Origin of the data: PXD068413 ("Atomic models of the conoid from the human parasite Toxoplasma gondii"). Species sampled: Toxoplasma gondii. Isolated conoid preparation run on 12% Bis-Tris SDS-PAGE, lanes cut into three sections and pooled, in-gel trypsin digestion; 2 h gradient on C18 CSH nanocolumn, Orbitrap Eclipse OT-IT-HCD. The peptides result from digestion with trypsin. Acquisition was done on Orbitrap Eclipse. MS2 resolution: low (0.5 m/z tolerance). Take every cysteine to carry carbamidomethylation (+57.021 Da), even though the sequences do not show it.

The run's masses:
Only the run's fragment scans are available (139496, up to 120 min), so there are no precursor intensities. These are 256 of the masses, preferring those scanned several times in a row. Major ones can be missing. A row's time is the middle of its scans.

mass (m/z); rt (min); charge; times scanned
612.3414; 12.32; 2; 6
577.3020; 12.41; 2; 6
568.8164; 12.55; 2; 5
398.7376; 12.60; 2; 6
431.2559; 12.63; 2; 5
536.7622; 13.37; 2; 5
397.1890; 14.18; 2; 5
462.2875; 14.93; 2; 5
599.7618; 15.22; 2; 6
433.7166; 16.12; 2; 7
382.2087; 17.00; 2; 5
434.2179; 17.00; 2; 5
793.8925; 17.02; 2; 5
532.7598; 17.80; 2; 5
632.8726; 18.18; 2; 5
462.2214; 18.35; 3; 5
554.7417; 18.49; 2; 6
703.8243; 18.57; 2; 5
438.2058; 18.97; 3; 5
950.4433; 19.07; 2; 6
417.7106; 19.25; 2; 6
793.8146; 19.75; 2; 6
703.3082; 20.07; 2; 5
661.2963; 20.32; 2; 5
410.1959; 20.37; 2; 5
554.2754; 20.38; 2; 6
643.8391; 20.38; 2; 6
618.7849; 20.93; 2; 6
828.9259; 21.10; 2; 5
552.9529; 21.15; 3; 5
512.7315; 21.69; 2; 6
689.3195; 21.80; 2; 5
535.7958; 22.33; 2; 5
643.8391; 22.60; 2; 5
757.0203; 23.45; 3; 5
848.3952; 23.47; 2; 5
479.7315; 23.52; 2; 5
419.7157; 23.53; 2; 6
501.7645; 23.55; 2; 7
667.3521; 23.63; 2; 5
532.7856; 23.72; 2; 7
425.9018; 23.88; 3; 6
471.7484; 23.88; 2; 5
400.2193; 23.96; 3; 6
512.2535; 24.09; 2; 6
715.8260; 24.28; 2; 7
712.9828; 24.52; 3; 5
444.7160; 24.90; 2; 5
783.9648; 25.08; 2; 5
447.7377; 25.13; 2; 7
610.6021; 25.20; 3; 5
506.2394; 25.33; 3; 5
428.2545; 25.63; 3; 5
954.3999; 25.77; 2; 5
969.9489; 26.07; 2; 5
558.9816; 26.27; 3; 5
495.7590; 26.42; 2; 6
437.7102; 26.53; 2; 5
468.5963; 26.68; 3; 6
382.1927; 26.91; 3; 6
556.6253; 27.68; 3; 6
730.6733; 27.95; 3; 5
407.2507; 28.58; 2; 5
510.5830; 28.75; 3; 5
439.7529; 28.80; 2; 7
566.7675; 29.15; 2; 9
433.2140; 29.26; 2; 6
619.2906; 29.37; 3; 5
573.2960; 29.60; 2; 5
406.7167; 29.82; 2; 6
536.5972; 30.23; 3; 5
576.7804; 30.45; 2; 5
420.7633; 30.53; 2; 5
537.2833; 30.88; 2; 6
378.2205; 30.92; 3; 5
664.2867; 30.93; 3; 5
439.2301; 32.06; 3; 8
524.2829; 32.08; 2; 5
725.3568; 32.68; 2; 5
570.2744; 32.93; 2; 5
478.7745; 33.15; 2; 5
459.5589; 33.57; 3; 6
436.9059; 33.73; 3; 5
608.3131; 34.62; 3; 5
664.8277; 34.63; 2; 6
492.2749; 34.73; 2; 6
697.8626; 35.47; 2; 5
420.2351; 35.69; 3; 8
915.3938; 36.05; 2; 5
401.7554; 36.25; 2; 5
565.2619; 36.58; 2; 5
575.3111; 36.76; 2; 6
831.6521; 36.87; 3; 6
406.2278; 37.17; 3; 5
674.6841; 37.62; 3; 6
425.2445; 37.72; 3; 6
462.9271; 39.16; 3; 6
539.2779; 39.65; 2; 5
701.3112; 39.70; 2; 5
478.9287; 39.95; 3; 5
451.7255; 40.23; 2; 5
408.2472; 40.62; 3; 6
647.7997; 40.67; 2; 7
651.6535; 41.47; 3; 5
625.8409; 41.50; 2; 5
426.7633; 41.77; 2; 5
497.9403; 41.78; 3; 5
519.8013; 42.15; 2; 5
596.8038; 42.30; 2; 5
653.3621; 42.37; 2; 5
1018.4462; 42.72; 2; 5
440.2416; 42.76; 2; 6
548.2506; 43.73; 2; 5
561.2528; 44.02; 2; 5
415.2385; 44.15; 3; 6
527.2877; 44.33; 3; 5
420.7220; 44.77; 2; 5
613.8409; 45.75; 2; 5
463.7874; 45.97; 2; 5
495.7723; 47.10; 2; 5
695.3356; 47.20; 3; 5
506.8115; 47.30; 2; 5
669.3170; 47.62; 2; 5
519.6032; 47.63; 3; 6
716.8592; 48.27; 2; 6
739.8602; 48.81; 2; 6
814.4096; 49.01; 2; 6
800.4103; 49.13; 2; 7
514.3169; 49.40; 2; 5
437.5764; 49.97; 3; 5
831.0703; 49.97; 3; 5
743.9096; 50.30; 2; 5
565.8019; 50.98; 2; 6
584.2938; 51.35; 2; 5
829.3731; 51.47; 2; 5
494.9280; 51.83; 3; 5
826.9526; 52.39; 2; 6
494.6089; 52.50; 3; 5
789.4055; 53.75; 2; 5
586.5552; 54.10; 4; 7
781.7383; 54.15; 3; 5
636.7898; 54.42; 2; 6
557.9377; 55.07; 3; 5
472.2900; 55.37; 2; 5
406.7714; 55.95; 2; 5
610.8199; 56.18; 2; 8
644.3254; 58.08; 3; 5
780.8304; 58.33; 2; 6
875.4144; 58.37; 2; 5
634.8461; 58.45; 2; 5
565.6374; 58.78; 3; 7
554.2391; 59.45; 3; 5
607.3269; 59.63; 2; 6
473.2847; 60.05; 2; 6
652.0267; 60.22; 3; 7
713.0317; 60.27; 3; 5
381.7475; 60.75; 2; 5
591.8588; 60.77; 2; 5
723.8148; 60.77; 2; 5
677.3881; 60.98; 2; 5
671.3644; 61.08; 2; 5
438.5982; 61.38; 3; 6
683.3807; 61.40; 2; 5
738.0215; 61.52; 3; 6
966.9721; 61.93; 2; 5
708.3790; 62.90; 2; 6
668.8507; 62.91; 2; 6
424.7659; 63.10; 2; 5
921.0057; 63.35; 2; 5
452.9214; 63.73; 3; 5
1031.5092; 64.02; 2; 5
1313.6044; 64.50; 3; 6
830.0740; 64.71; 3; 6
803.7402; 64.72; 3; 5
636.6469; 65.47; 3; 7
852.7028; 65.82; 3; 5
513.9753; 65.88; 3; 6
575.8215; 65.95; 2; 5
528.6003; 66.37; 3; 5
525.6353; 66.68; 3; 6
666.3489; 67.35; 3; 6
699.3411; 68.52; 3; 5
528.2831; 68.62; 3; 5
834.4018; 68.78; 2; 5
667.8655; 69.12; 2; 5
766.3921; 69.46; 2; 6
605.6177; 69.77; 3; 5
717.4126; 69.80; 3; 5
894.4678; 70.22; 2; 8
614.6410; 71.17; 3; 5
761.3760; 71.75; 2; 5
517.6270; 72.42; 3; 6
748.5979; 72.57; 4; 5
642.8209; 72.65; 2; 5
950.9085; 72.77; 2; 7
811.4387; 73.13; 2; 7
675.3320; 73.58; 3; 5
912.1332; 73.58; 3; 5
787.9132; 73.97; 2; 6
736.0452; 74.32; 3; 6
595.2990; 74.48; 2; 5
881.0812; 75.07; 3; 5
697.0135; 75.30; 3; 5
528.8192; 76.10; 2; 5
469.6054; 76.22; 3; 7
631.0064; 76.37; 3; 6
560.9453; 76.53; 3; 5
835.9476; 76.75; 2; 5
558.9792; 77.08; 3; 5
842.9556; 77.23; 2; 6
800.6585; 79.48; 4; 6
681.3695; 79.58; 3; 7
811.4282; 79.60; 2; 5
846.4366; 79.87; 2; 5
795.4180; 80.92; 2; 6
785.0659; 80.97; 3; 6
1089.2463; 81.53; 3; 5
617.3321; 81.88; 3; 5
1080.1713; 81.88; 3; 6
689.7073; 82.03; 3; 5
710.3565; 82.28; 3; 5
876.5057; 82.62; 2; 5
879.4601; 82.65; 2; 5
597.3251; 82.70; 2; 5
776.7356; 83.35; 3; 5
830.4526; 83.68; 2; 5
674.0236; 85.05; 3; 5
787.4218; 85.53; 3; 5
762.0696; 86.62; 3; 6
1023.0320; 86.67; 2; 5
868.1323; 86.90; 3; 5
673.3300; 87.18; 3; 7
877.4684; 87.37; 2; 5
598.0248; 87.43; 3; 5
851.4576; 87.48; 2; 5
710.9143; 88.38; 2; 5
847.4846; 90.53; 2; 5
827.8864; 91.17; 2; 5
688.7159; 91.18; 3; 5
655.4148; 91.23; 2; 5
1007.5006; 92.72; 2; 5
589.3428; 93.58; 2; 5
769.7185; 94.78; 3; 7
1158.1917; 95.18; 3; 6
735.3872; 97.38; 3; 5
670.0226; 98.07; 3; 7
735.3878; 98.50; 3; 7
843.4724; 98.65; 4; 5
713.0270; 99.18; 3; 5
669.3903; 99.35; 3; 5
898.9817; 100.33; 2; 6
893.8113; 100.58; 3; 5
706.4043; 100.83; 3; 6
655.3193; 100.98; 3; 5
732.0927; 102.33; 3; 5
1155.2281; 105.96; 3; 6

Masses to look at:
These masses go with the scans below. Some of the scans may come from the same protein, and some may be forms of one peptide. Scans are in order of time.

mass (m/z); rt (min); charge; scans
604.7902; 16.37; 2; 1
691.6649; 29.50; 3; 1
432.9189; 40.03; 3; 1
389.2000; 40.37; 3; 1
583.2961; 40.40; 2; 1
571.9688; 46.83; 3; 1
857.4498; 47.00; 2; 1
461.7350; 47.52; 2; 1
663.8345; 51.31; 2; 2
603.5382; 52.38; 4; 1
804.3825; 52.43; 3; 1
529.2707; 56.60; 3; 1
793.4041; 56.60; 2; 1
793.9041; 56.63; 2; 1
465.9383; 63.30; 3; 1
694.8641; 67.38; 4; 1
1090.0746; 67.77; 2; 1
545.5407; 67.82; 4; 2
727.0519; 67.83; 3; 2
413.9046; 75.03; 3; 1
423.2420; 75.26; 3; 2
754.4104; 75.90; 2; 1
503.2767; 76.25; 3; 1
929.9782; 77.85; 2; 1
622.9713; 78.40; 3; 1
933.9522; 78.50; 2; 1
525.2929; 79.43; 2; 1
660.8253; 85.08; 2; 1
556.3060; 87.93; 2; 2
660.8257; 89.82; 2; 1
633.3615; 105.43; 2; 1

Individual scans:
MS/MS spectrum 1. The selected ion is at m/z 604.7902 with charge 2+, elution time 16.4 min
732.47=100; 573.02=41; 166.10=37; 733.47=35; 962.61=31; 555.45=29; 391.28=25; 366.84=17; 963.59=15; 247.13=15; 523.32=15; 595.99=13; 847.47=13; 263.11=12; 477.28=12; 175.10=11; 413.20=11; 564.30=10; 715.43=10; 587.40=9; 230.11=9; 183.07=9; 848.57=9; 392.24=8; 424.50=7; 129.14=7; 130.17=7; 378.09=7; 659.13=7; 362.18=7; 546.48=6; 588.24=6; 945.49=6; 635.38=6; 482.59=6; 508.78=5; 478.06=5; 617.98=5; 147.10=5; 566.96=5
Interpretation: VM[Oxidation]DDPANFRK, very high
Ion assignments:
y1-H2O 129.14
y1 147.10
b2-NH3 230.11
b2 247.13
b3 362.18
y6^2 366.84
y7^2 424.50
b4 477.28
y9^2 555.45
y4 564.30
precursor-H2O^2 595.99
y5 635.38
y6-NH3 715.43
y6 732.47
y6 13C 733.47
y7 847.47
y7 13C 848.57
y8-NH3 945.49
y8 962.61
y8 13C 963.59

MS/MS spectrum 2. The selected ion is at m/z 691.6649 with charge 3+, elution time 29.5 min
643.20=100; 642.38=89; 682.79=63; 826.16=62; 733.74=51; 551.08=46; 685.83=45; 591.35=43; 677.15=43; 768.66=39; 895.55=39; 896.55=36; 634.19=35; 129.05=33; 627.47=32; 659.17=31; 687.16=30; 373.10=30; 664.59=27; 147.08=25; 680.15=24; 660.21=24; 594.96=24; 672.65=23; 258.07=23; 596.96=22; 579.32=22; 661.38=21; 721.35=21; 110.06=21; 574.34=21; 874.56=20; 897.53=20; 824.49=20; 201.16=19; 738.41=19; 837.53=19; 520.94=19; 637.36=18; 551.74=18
Interpretation: QM[Oxidation]M[Oxidation]NALAYFHSQHVVHK, very low
Ion assignments:
immonium H 110.06
y1-H2O 129.05
y1 147.08
b2-H2O 258.07
b9^2 551.74
y11^2 677.15
precursor-H2O^3 685.83
b6 721.35
y12^2 733.74
y14^2 826.16
b15^2 895.55

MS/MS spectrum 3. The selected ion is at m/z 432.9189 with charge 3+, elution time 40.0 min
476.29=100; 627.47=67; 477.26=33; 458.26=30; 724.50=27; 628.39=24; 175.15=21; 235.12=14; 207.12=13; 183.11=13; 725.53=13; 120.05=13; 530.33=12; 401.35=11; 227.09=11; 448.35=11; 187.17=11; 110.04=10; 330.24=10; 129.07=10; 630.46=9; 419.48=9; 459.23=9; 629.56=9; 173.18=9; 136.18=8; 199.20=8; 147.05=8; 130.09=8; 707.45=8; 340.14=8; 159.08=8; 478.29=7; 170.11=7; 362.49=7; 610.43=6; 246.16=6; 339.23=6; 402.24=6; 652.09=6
Interpretation: HPIAGPPPELIR, very high
Ion assignments:
immonium H 110.04
y1 175.15
a2 207.12
b2 235.12
b3-H2O 330.24
y3 401.35
a5 448.35
b5-H2O 458.26
b5-H2O 13C 459.23
b5 476.29
b5 13C 477.26
y4 530.33
y5-NH3 610.43
y5 627.47
y5 13C 628.39
y6-NH3 707.45
y6 724.50
y6 13C 725.53

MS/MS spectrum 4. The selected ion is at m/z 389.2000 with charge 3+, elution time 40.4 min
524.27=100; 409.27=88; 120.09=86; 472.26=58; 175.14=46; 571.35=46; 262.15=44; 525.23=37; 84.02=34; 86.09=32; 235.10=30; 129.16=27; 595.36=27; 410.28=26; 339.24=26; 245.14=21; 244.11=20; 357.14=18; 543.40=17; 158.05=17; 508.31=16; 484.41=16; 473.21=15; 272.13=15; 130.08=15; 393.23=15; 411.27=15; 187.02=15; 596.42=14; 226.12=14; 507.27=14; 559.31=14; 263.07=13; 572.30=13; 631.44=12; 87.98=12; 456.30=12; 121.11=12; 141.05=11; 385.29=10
Interpretation: DKLDVADFSR, very high
Ion assignments:
immonium L/I 86.09
a1 or y1^2 87.98
immonium F 120.09
y1 175.14
b2-H2O 226.12
b2 244.11
y2-NH3 245.14
y2 262.15
b3 357.14
y3 409.27
y3 13C 410.28
b4 472.26
b4 13C 473.21
y4-NH3 507.27
y4 524.27
y4 13C 525.23
b5 571.35
b5 13C 572.30
y5 595.36

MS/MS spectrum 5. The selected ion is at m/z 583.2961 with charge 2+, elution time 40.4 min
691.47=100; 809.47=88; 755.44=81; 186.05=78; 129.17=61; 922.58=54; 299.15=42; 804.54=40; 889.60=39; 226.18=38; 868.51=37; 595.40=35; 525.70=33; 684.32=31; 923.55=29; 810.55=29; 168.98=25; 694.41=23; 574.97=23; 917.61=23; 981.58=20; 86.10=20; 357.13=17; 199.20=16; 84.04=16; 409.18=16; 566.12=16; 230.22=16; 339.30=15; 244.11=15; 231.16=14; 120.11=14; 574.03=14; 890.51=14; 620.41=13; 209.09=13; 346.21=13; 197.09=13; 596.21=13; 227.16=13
The same neutral mass as scan 4, at another charge and at about the same time. The peaks in common include that scan's b2, y3 and y5.
Interpretation: DKLDVADFSR, very high
Ion assignments:
immonium L/I 86.10
immonium F 120.11
b2-H2O 226.18
b2 244.11
b3-H2O 339.30
y3 409.18
y9^2 525.70
y5 595.40
y5 13C 596.21
y6 694.41
y7 809.47
y7 13C 810.55
y8 922.58
y8 13C 923.55

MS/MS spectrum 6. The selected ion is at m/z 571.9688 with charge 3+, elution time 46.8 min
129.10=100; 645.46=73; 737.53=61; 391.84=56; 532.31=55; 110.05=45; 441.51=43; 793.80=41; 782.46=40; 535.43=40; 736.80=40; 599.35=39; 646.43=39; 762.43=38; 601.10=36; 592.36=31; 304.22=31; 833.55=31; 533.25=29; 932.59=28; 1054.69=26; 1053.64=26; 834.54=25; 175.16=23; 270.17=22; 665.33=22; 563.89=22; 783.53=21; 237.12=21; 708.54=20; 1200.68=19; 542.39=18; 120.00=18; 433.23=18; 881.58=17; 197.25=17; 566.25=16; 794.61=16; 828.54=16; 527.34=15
Interpretation: KLGSGAFGDVHLVEER, very high
Ion assignments:
immonium H 110.05
y1 175.16
y2 304.22
y6^2 391.84
y3 433.23
y7^2 441.51
y9^2 527.34
y4 532.31
b11^2 535.43
precursor-H2O^3 566.25
y10^2 601.10
y5 645.46
y5 13C 646.43
y12^2 665.33
y13^2 708.54
y14^2 736.80
y6 782.46
y6 13C 783.53
y15^2 793.80
b9 833.55
y7 881.58
b10 932.59
y9 1053.64
y10 1200.68

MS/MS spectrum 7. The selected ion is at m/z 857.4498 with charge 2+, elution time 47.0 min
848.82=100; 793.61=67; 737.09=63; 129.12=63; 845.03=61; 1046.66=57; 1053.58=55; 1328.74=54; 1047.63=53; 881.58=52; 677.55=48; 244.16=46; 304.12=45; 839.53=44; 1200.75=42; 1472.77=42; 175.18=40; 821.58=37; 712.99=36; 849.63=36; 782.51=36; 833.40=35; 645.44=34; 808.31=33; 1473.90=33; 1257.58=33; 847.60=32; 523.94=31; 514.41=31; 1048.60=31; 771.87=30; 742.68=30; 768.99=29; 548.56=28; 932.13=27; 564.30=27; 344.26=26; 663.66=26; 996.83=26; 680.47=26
Same neutral mass as scan 6, in a different charge state and at about the same time. The peaks in common include scan 6's y2, y5, y6, y7, y9, y10, y14^2 and y15^2.
Interpretation: KLGSGAFGDVHLVEER, very high
Ion assignments:
y1 175.18
y2 304.12
b6 514.41
y5 645.44
y14^2 737.09
y6 782.51
y15^2 793.61
b9 833.40
precursor-H2O^2 848.82
y7 881.58
y9 1053.58
y10 1200.75
y12 1328.74
y14 1472.77
y14 13C 1473.90

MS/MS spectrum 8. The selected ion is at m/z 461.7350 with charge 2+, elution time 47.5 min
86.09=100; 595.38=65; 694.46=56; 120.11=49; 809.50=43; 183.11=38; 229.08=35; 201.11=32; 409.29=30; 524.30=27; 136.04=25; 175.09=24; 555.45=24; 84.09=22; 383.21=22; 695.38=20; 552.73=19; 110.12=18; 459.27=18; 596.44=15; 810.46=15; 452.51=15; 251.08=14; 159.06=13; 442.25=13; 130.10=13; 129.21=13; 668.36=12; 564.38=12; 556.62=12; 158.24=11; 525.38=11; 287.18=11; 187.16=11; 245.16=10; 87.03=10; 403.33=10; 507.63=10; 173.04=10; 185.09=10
Relative to scan 5, this peptide measures about 243.12 Da lighter. Recurring here: that scan's y3, y5, y6 and y7.
Interpretation: LDVADFSR, very high
Ion assignments:
immonium F 120.11
y1-NH3 158.24
y1 175.09
a2 201.11
b2 229.08
y2-NH3 245.16
y3 409.29
y4 524.30
y4 13C 525.38
y5 595.38
y5 13C 596.44
y6 694.46
y6 13C 695.38
y7 809.50
y7 13C 810.46

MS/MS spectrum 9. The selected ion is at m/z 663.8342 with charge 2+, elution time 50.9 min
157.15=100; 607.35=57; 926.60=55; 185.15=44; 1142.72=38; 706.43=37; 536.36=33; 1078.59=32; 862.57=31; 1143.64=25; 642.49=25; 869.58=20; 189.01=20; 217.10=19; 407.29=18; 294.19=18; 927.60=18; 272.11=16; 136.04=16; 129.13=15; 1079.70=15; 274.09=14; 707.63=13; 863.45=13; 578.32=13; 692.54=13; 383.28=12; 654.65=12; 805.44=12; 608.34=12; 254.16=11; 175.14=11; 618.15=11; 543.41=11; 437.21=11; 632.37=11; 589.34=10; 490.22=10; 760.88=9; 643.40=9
Interpretation: ALSEGYVAELM[Oxidation]K, very high
Ion assignments:
y1-H2O 129.13
immonium Y 136.04
a2 157.15
b2 185.15
b3-H2O 254.16
b3 272.11
y2 294.19
b4-H2O 383.28
y3 407.29
y4 536.36
y5-H2O 589.34
y5 607.35
y5 13C 608.34
y6 706.43
y7 869.58
y8 926.60
y8 13C 927.60
y10 1142.72
y10 13C 1143.64

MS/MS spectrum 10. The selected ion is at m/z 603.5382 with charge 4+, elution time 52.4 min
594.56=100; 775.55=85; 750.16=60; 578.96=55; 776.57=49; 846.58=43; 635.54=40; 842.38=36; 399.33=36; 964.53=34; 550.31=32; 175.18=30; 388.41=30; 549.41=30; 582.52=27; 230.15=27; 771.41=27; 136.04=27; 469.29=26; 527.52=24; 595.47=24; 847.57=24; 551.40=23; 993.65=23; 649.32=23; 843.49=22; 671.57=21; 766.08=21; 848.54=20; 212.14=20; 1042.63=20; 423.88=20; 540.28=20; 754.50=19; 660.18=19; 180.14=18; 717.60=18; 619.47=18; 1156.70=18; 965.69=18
Interpretation: SDEHSTNAAGTALYM[Oxidation]APEVFKR, very high
Ion assignments:
immonium Y 136.04
y1 175.18
y6^2 388.41
y7^2 423.88
b4 469.29
b11-H2O^2 527.52
y4 549.41
y9^2 578.96
b13-H2O^2 or y17^3 619.47
y10^2 635.54
y13^2 750.16
b7 771.41
y6 775.55
y6 13C 776.57
b8 842.38
b8 13C 843.49
y7 846.58
y7 13C 847.57
y8 993.65
y9 1156.70

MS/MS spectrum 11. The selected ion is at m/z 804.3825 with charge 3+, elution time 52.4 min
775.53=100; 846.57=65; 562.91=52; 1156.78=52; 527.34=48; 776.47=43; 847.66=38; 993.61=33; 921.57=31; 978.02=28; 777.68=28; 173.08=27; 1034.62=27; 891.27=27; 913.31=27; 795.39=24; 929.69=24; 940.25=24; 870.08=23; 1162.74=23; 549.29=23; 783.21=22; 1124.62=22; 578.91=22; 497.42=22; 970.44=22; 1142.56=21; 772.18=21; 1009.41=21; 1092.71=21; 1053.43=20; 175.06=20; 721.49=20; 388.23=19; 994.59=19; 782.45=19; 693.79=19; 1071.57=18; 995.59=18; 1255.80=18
The same neutral mass as scan 10, in a different charge state and at about the same time. Recurring here: that scan's y4, y6, y6^2, y7, y8, y9 and y9^2.
Interpretation: SDEHSTNAAGTALYM[Oxidation]APEVFKR, very high
Ion assignments:
y1 or a2 175.06
y6^2 388.23
y8^2 497.42
b11-H2O^2 527.34
y4 549.29
b12-H2O^2 562.91
y9^2 578.91
y12^2 721.49
y6 775.53
y6 13C 776.47
b15^2 783.21
y7 846.57
y7 13C 847.66
b9 913.31
b10 970.44
y8 993.61
y8 13C 994.59
b11-H2O 1053.43
b11 1071.57
b12-H2O 1124.62
b12 1142.56
y9 1156.78
y21^2 1162.74
b13 1255.80

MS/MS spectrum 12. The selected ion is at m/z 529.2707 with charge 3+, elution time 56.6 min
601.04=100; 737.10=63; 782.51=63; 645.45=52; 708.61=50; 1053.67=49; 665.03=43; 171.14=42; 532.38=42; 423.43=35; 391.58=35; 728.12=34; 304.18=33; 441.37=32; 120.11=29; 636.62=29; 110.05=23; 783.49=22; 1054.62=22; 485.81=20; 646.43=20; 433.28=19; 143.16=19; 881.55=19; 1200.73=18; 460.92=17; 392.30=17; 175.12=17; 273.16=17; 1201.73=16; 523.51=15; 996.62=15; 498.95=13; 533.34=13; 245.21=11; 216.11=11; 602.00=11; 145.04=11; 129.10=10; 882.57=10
Compared with scan 6, this peptide measures about 128.09 Da lighter. Recurring here: scan 6's y7, y7^2, y9, y10, y10^2, y12^2, y13^2 and y14^2.
Interpretation: LGSGAFGDVHLVEER, very high
Ion assignments:
immonium H 110.05
immonium F 120.11
a2 143.16
b2 171.14
y1 175.12
y2 304.18
y3 433.28
y7^2 441.37
y8^2 498.95
precursor-H2O^3 523.51
y4 532.38
y10^2 601.04
y11^2 636.62
y5 645.45
y5 13C 646.43
y12^2 665.03
y13^2 708.61
y14-H2O^2 728.12
y14^2 737.10
y6 782.51
y6 13C 783.49
y7 881.55
y7 13C 882.57
y8 996.62
y9 1053.67
y10 1200.73
y10 13C 1201.73

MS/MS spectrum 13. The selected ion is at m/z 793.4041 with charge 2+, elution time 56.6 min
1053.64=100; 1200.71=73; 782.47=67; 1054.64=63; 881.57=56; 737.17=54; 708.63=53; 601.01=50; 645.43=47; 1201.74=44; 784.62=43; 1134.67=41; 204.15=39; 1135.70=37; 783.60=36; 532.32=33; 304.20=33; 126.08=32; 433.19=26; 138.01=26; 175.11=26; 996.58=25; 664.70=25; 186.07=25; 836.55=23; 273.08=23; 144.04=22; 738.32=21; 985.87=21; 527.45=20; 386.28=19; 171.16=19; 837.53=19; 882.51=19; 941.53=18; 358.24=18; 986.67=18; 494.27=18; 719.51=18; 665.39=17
The same neutral mass as scan 12, in a different charge state and at about the same time. Recurring here: that scan's y6, y7, y8, y9, y10, y10^2, y13^2 and y14^2.
Interpretation: LGSGAFGDVHLVEER, very high
Ion assignments:
b2 171.16
y1 175.11
y2 304.20
a5 358.24
b5 386.28
y3 433.19
y9^2 527.45
y4 532.32
y10^2 601.01
y5 645.43
y13^2 708.63
y14^2 737.17
y6 782.47
y6 13C 783.60
precursor-H2O^2 784.62
y7 881.57
y7 13C 882.51
b10 941.53
y8 996.58
y9 1053.64
y10 1200.71
y10 13C 1201.74

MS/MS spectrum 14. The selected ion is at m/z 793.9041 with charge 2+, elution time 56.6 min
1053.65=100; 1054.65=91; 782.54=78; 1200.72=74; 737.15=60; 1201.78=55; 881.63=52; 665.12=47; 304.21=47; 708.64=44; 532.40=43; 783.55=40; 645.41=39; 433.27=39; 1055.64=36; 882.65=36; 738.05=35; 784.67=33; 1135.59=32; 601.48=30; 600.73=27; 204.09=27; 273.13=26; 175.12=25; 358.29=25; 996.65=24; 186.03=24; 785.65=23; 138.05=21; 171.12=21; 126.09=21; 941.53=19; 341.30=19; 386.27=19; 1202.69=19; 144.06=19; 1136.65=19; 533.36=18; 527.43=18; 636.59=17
Interpretation: LGSGAFGDVHLVEER at M+1, very high
Ion assignments:
b2 171.12
y1 175.12
y2 304.21
a5 358.29
b5 386.27
y3 433.27
y9^2 527.43
y4 532.40
b6 533.36
y11^2 636.59
y5 645.41
y12^2 665.12
y13^2 708.64
y14^2 737.15
y6 782.54
y6 13C 783.55
y7 881.63
y7 13C 882.65
b10 941.53
y8 996.65
y9 1053.65
y10 1200.72
y10 13C 1201.78

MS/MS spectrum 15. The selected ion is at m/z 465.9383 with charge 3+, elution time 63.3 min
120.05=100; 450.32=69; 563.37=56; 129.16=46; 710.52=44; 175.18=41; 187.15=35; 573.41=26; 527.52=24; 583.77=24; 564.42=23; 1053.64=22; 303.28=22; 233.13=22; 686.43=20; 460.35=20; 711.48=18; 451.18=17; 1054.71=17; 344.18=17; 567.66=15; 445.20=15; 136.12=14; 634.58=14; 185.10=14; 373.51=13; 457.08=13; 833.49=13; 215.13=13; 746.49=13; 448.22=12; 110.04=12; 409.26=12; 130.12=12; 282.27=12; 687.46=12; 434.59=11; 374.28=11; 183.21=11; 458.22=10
Interpretation: KTIDDLFIFKR, very high
Ion assignments:
immonium F 120.05
y1 175.18
y4^2 282.27
y2 303.28
b6^2 344.18
y3 450.32
y3 13C 451.18
precursor-H2O^3 460.35
y8^2 527.52
y4 563.37
y4 13C 564.42
b5 573.41
y9^2 583.77
y10^2 634.58
b6 686.43
b6 13C 687.46
y5 710.52
y5 13C 711.48
b7 833.49
y8 1053.64
y8 13C 1054.71

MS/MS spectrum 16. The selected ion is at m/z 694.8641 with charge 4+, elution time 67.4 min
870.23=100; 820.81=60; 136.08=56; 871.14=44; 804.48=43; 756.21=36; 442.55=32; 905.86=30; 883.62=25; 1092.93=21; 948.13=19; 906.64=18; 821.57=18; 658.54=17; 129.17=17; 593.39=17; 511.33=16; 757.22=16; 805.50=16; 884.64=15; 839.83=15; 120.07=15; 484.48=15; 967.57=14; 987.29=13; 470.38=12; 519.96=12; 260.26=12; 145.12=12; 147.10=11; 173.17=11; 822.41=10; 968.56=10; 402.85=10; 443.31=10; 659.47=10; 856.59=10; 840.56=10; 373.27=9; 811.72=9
Interpretation: ATYKEPNYAVECRPLTPQAVDLLK, very high
Ion assignments:
y1-H2O 129.17
immonium Y 136.08
a2 145.12
y1 147.10
b2 173.17
y2 260.26
y3 373.27
b7^2 402.85
y8^2 442.55
y4-H2O 470.38
b8^2 484.48
b9^2 519.96
b5 593.39
y6 658.54
y13^2 756.21
b7 804.48
b7 13C 805.50
y14-H2O^2 811.72
y14^2 820.81
b14^2 840.56
y15^2 870.23
y8 883.62
y8 13C 884.64
y16^2 905.86
b8 967.57
b8 13C 968.56
y17^2 or b17-H2O^2 987.29
y19^2 1092.93

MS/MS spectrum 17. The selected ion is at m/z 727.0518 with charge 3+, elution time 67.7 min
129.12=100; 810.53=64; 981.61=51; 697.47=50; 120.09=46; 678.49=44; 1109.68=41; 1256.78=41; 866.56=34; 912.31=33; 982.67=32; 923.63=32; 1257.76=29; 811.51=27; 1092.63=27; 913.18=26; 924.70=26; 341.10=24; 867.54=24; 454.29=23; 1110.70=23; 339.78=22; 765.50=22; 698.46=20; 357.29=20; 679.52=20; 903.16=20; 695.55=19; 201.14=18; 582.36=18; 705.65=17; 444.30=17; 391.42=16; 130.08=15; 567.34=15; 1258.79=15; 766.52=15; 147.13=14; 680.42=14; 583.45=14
Interpretation: DLKPENILFQDTSPHSPIK, very high
Ion assignments:
immonium F 120.09
y1-H2O 129.12
y1 147.13
a2 201.14
y6^2 339.78
y3 or b3 357.29
y4 444.30
b4 454.29
y6 678.49
y6 13C 679.52
b6 697.47
b6 13C 698.46
y7 765.50
b7 810.53
b7 13C 811.51
y8 866.56
y8 13C 867.54
b16-H2O^2 or y16-H2O^2 903.16
y16^2 or b16^2 912.31
b8 923.63
y9 981.61
y9 13C 982.67
y10-NH3 1092.63
y10 1109.68
y10 13C 1110.70
y11 1256.78
y11 13C 1257.76

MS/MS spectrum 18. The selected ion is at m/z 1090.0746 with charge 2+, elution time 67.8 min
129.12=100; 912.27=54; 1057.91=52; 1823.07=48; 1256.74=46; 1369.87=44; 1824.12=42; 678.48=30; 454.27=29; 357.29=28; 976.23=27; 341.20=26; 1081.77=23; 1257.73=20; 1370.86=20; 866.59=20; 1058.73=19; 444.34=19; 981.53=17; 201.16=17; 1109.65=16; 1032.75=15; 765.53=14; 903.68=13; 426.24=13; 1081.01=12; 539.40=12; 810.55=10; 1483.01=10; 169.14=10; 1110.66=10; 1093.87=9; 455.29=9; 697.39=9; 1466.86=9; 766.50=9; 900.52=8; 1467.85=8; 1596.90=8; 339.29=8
Same neutral mass as scan 17, at another charge and at about the same time. The peaks in common include that scan's b7, y4, y6, y7, y8, y9, y10 and y11.
Interpretation: DLKPENILFQDTSPHSPIK, very high
Ion assignments:
y1-H2O 129.12
a2 201.16
y3 or b3 357.29
a4 or y4-H2O 426.24
y4 444.34
b4 454.27
b4 13C 455.29
y6 678.48
b6 697.39
y7 765.53
y7 13C 766.50
b7 810.55
y8 866.59
y16^2 or b16^2 912.27
y17^2 976.23
y9 981.53
y18^2 1032.75
precursor-H2O^2 1081.01
y10 1109.65
y10 13C 1110.66
y11 1256.74
y11 13C 1257.73
y12 1369.87
y12 13C 1370.86
y13 1483.01
y14 1596.90
y16 1823.07
y16 13C 1824.12

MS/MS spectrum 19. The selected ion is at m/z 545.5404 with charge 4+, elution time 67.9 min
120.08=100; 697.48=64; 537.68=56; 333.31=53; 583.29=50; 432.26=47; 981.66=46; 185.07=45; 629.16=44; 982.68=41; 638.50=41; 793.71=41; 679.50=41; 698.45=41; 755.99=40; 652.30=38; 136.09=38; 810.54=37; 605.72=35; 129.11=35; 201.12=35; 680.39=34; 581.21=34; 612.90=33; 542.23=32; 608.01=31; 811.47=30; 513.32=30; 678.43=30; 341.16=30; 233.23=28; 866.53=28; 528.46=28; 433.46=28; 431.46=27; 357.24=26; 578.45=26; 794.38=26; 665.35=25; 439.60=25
The same neutral mass as scan 17, at another charge and at about the same time. Recurring here: scan 17's b6, b7, y6, y8 and y9.
Interpretation: DLKPENILFQDTSPHSPIK, very high
Ion assignments:
immonium F 120.08
y1-H2O 129.11
a2 201.12
y3 or b3 357.24
y5 581.21
b5 583.29
y11^2 629.16
y6 678.43
b6 697.48
b7 810.54
y8 866.53
y9 981.66

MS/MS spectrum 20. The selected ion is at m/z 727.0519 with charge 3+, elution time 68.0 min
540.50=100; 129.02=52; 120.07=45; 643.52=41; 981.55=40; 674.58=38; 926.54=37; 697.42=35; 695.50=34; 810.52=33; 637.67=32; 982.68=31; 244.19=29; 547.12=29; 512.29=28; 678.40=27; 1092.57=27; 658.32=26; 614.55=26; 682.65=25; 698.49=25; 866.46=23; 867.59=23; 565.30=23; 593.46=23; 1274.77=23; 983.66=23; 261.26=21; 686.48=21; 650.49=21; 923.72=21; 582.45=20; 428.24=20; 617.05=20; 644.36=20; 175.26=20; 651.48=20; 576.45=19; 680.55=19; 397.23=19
The same precursor as scan 17 and at about the same time. Shared peaks include that scan's b6, b7, y6, y8 and y9.
Interpretation: DLKPENILFQDTSPHSPIK, high
Ion assignments:
immonium F 120.07
b5-H2O 565.30
y6 678.40
b6 697.42
b7 810.52
y8 866.46
y9 981.55
y9 13C 982.68
y10-NH3 1092.57

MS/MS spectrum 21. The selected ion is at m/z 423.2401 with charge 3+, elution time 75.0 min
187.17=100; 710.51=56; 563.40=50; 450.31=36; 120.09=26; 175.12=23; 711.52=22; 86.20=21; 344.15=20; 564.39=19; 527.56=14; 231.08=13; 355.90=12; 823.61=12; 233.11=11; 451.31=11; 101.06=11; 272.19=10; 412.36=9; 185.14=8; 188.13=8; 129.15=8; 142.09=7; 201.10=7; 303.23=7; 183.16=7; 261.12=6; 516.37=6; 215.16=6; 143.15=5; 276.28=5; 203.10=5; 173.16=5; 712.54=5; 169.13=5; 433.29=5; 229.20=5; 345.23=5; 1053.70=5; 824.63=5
Relative to scan 15, this peptide measures about 128.09 Da lighter. Recurring here: scan 15's y1, y2, y3, y4, y5, y8 and y8^2.
Interpretation: TIDDLFIFKR, very high
Ion assignments:
immonium L/I 86.20
immonium F 120.09
y1 175.12
a2 187.17
b2 215.16
y2 303.23
b6-H2O^2 344.15
y5^2 355.90
y6^2 412.36
y3-NH3 433.29
y3 450.31
y3 13C 451.31
y8^2 527.56
y4 563.40
y4 13C 564.39
y5 710.51
y5 13C 711.52
y6 823.61
y6 13C 824.63
y8 1053.70

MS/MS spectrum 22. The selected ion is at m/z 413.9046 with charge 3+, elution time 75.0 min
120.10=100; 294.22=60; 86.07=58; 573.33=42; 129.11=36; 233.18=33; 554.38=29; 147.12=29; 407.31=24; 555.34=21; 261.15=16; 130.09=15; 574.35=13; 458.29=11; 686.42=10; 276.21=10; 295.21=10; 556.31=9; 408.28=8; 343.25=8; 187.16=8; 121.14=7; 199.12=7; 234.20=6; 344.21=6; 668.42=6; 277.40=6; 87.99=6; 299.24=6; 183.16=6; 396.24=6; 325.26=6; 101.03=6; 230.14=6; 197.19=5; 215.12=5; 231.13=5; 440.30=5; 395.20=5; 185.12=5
Relative to scan 15, the neutral mass is about 156.10 Da lighter. Recurring here: that scan's b5 and b6. Moved by the same mass: that scan's y2 to 147.12 (y1 here), y3 to 294.22 (y2 here), y4 to 407.31 (y3 here), y5 to 554.38 (y4 here).
Interpretation: KTIDDLFIFK, very high
Ion assignments:
immonium L/I 86.07
immonium F 120.10
y1-H2O 129.11
y1 147.12
b2 230.14
y2-H2O 276.21
y2 294.22
b3 343.25
y3 407.31
y3 13C 408.28
b4 458.29
y4 554.38
b5 573.33
b5 13C 574.35
b6-H2O 668.42
b6 686.42

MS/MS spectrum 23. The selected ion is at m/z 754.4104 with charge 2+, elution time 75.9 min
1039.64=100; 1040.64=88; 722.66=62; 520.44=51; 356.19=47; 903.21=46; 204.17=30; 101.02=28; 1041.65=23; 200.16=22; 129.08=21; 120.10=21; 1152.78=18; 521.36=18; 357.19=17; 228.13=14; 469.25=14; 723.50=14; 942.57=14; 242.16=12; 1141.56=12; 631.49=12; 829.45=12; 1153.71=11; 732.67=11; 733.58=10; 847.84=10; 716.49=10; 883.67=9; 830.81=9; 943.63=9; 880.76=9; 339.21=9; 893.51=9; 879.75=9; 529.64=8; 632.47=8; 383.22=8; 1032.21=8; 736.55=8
Interpretation: NLQLPPVDDEVLR, high
Ion assignments:
a2 200.16
b2 228.13
b3-NH3 339.21
b3 356.19
b4 469.25
y9^2 520.44
y5 631.49
y8 942.57
y8 13C 943.63
y9 1039.64
y10 1152.78
y10 13C 1153.71

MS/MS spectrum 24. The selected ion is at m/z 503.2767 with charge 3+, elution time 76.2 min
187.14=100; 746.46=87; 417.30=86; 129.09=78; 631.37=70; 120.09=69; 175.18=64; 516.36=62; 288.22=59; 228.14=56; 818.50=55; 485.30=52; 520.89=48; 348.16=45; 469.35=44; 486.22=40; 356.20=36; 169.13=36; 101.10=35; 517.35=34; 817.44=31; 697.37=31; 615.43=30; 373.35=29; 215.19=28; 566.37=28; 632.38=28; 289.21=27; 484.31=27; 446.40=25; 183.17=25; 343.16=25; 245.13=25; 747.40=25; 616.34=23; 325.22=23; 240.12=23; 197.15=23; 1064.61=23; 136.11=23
Same neutral mass as scan 23, in a different charge state and at about the same time. Recurring here: that scan's b2, b3, b4 and y5.
Interpretation: NLQLPPVDDEVLR, very high
Ion assignments:
y1 175.18
b2 228.14
y2 288.22
b3 356.20
b4 469.35
y4 516.36
b5 566.37
y5 631.37
y5 13C 632.38
y12^2 697.37
y6 746.46
y6 13C 747.40

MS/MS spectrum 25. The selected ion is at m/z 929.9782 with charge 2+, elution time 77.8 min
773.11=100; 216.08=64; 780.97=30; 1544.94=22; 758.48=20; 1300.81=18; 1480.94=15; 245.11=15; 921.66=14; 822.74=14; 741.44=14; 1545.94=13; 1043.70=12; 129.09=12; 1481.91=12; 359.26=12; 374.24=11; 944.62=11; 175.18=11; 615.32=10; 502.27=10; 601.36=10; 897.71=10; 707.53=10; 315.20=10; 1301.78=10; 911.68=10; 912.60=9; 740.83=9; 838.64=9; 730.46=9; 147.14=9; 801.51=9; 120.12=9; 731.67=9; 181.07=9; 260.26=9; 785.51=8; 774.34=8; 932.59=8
Interpretation: SQVPM[Oxidation]EQIEAEIEVLK, very high
Ion assignments:
y1-H2O 129.09
y1 147.14
b2 216.08
y2 260.26
b3 315.20
y3 359.26
y5 601.36
y6 730.46
y13^2 773.11
y7 801.51
y14^2 822.74
y9 1043.70
y11 1300.81
y11 13C 1301.78
y13 1544.94
y13 13C 1545.94

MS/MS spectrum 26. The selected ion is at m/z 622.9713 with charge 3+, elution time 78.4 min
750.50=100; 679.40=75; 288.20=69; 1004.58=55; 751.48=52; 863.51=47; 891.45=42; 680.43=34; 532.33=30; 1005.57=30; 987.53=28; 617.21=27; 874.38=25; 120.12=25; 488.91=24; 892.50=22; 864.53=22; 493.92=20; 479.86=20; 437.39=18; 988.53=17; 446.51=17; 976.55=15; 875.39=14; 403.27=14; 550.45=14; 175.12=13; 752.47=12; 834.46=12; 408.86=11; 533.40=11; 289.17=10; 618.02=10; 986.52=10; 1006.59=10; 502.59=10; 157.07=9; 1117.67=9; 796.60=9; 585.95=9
Interpretation: QFDRDGDGLLAFEDLR, very high
Ion assignments:
immonium F 120.12
y1-H2O 157.07
y1 175.12
y2 288.20
y3 403.27
b8-H2O^2 437.39
b8^2 446.51
y8-H2O^2 479.86
y8^2 488.91
b9-H2O^2 493.92
b9^2 502.59
y4 532.33
y4 13C 533.40
b10-H2O^2 550.45
b11-H2O^2 585.95
precursor-H2O^3 617.21
y5 679.40
y5 13C 680.43
y6 750.50
y6 13C 751.48
y14^2 796.60
b7 834.46
y7 863.51
y7 13C 864.53
b8-NH3 874.38
b8-NH3 13C 875.39
b8 891.45
b8 13C 892.50
y8 976.55
b9-H2O 986.52
b9 1004.58
b9 13C 1005.57
b10 1117.67

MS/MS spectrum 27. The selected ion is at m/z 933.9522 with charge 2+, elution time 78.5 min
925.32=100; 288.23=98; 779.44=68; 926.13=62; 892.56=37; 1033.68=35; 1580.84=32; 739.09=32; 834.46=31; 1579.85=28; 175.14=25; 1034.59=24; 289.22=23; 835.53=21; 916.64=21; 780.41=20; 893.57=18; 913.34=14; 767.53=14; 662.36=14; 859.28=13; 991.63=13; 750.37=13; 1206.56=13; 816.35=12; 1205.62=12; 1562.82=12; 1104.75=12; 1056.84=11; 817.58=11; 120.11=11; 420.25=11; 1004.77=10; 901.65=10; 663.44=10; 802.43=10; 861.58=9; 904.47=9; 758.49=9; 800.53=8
Same neutral mass as scan 26, in a different charge state and at about the same time. Shared peaks include that scan's b7, y1, y2 and y6.
Interpretation: QFDRDGDGLLAFEDLR, high
Ion assignments:
immonium F 120.11
y1 175.14
y2 288.23
b5 662.36
y13^2 739.09
y6 750.37
b7-H2O 816.35
b7 834.46
b7 13C 835.53
precursor-H2O^2 925.32
y9 1033.68
y9 13C 1034.59
y11 1205.62
b14-NH3 1562.82
b14 1579.85
b14 13C 1580.84

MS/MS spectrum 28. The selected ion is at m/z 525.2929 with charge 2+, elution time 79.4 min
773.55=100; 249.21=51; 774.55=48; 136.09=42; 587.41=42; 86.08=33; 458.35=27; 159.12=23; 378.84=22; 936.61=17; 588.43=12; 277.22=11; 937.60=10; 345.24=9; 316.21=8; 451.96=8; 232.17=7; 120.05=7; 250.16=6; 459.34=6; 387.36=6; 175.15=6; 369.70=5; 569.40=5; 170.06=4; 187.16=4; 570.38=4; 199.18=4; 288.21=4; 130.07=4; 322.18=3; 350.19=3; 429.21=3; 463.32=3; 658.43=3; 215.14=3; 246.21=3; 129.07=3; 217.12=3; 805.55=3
Interpretation: LYWELLGR, very high
Ion assignments:
immonium Y 136.09
immonium W 159.12
y1 175.15
y2-NH3 215.14
y2 232.17
a2 249.21
b2 277.22
y3 345.24
y6^2 387.36
y4 458.35
y4 13C 459.34
b3 463.32
y5-H2O 569.40
y5 587.41
y5 13C 588.43
y6 773.55
y6 13C 774.55
y7 936.61
y7 13C 937.60

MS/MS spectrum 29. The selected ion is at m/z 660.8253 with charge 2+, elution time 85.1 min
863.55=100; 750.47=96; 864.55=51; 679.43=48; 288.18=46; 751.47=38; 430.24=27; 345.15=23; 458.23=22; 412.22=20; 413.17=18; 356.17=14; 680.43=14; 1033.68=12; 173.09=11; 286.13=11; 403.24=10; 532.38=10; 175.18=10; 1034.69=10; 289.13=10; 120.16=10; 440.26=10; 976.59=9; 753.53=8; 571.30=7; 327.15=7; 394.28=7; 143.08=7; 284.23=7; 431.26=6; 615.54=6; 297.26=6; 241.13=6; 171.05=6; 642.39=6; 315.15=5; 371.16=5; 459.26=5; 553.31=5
Relative to scan 27, the neutral mass is about 546.25 Da lighter. The peaks in common include that scan's y1, y6 and y9.
Interpretation: DGDGLLAFEDLR, very high
Ion assignments:
immonium F 120.16
b2 173.09
y1 175.18
b3 or y2 288.18
b4-H2O 327.15
b4 345.15
y3 403.24
a5 430.24
b5-H2O 440.26
b5 458.23
b5 13C 459.26
y4 532.38
b6-H2O 553.31
b6 571.30
b7 642.39
y5 679.43
y5 13C 680.43
y6 750.47
y6 13C 751.47
y7 863.55
y7 13C 864.55
y8 976.59
y9 1033.68

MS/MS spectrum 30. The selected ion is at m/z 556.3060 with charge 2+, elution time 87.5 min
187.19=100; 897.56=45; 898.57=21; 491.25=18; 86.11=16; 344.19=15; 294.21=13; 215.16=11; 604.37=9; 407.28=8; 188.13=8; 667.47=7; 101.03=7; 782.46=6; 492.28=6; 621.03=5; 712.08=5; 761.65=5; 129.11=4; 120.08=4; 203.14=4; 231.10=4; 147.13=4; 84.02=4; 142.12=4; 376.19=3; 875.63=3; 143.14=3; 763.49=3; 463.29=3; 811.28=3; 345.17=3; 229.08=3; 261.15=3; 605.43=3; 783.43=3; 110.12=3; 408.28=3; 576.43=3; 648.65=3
Compared with scan 22, the neutral mass is about 128.09 Da lighter. Recurring here: that scan's y1, y2 and y3. Moved by the same mass: that scan's b3 to 215.16 (b2 here).
Interpretation: TIDDLFIFK, very high
Ion assignments:
immonium L/I 86.11
immonium F 120.08
y1-H2O 129.11
y1 147.13
a2 187.19
b2 215.16
y2 294.21
y3 407.28
y3 13C 408.28
y5 667.47
y6 782.46
y6 13C 783.43
y7 897.56
y7 13C 898.57

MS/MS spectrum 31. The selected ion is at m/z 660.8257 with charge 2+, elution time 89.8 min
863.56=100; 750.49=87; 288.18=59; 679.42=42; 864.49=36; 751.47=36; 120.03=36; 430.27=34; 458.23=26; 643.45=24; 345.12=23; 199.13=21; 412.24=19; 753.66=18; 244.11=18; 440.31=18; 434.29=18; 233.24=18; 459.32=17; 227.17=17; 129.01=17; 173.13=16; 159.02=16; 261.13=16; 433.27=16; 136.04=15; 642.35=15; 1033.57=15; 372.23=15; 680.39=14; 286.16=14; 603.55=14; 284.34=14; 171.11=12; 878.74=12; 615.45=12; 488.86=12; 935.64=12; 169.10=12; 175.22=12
Same precursor as scan 29, but 5 min later. The peaks in common include that scan's b2, b4, b5, b7, y1, y5, y6 and y7.
Interpretation: DGDGLLAFEDLR, very high
Ion assignments:
immonium F 120.03
b2 173.13
y1 175.22
b3 or y2 288.18
b4 345.12
a5 430.27
b5-H2O 440.31
b5 458.23
y8^2 488.86
y11^2 603.55
b7 642.35
y5 679.42
y5 13C 680.39
y6 750.49
y6 13C 751.47
y7 863.56
y7 13C 864.49
y9 or b10 1033.57

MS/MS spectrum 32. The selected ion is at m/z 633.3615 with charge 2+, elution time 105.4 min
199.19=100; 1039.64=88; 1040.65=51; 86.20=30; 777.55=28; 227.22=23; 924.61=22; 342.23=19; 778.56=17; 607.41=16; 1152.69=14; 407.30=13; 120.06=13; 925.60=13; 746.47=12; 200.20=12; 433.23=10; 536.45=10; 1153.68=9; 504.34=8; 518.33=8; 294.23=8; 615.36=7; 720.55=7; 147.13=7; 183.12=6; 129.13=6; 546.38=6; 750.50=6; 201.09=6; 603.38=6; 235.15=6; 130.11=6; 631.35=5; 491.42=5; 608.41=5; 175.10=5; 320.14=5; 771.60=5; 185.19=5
Interpretation: IIDFGLAELFK, very high
Ion assignments:
immonium F 120.06
y1-H2O 129.13
y1 147.13
a2 199.19
b2 227.22
y2 294.23
b3 342.23
y3 407.30
y4-H2O or a5 518.33
y4 536.45
b5 546.38
y5 607.41
y5 13C 608.41
a6 631.35
y6 720.55
y7 777.55
y7 13C 778.56
y8 924.61
y8 13C 925.60
y9 1039.64
y9 13C 1040.65
y10 1152.69
y10 13C 1153.68

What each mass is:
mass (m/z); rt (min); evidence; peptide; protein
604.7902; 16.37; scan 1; VM[Oxidation]DDPANFRK; CDPK6
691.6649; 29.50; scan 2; QM[Oxidation]M[Oxidation]NALAYFHSQHVVHK (only a guess); CDPK6, if the peptide is right
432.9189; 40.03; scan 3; HPIAGPPPELIR; CDPK6
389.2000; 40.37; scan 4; DKLDVADFSR; CDPK6
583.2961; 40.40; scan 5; DKLDVADFSR; CDPK6
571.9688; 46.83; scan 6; KLGSGAFGDVHLVEER; CDPK6
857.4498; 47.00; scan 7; KLGSGAFGDVHLVEER; CDPK6
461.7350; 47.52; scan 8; LDVADFSR; CDPK6
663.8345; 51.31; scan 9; ALSEGYVAELM[Oxidation]K; CDPK6
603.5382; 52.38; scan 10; SDEHSTNAAGTALYM[Oxidation]APEVFKR; CDPK6
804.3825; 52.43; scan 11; SDEHSTNAAGTALYM[Oxidation]APEVFKR; CDPK6
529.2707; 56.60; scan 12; LGSGAFGDVHLVEER; CDPK6
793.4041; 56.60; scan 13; LGSGAFGDVHLVEER; CDPK6
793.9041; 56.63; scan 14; LGSGAFGDVHLVEER at M+1; CDPK6
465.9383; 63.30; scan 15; KTIDDLFIFKR; CDPK6
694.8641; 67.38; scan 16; ATYKEPNYAVECRPLTPQAVDLLK; CDPK6
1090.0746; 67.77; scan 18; DLKPENILFQDTSPHSPIK; CDPK6
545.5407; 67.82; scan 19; DLKPENILFQDTSPHSPIK; CDPK6
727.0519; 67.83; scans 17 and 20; DLKPENILFQDTSPHSPIK; CDPK6
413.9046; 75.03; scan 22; KTIDDLFIFK; CDPK6
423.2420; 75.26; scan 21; TIDDLFIFKR; CDPK6
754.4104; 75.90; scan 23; NLQLPPVDDEVLR; CDPK6
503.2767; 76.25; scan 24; NLQLPPVDDEVLR; CDPK6
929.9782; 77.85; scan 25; SQVPM[Oxidation]EQIEAEIEVLK; CDPK6
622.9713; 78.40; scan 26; QFDRDGDGLLAFEDLR; CDPK6
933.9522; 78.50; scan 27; QFDRDGDGLLAFEDLR; CDPK6
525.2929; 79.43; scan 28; LYWELLGR; CDPK6
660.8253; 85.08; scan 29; DGDGLLAFEDLR; CDPK6
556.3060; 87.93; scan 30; TIDDLFIFK; CDPK6
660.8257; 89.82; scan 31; DGDGLLAFEDLR; CDPK6
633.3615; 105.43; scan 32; IIDFGLAELFK; CDPK6

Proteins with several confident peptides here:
- Scans 1, 3, 4, 5, 6, 7, 8, 9, 10, 11, 12, 13, 14, 15, 16, 17, 18, 19, 20, 21, 22, 23, 24, 25, 26, 27, 28, 29, 30, 31 and 32: 20 peptides of non-specific serine/threonine protein kinase (CDPK6, S8EQY1). These scans cover residues 903-914, 920-929, 937-952, 961-973, 985-1002, 1031-1057, 1073-1088, 1133-1144, 1162-1213 and 1250-1273 of its 1477 residues. Scan 2 may belong here too.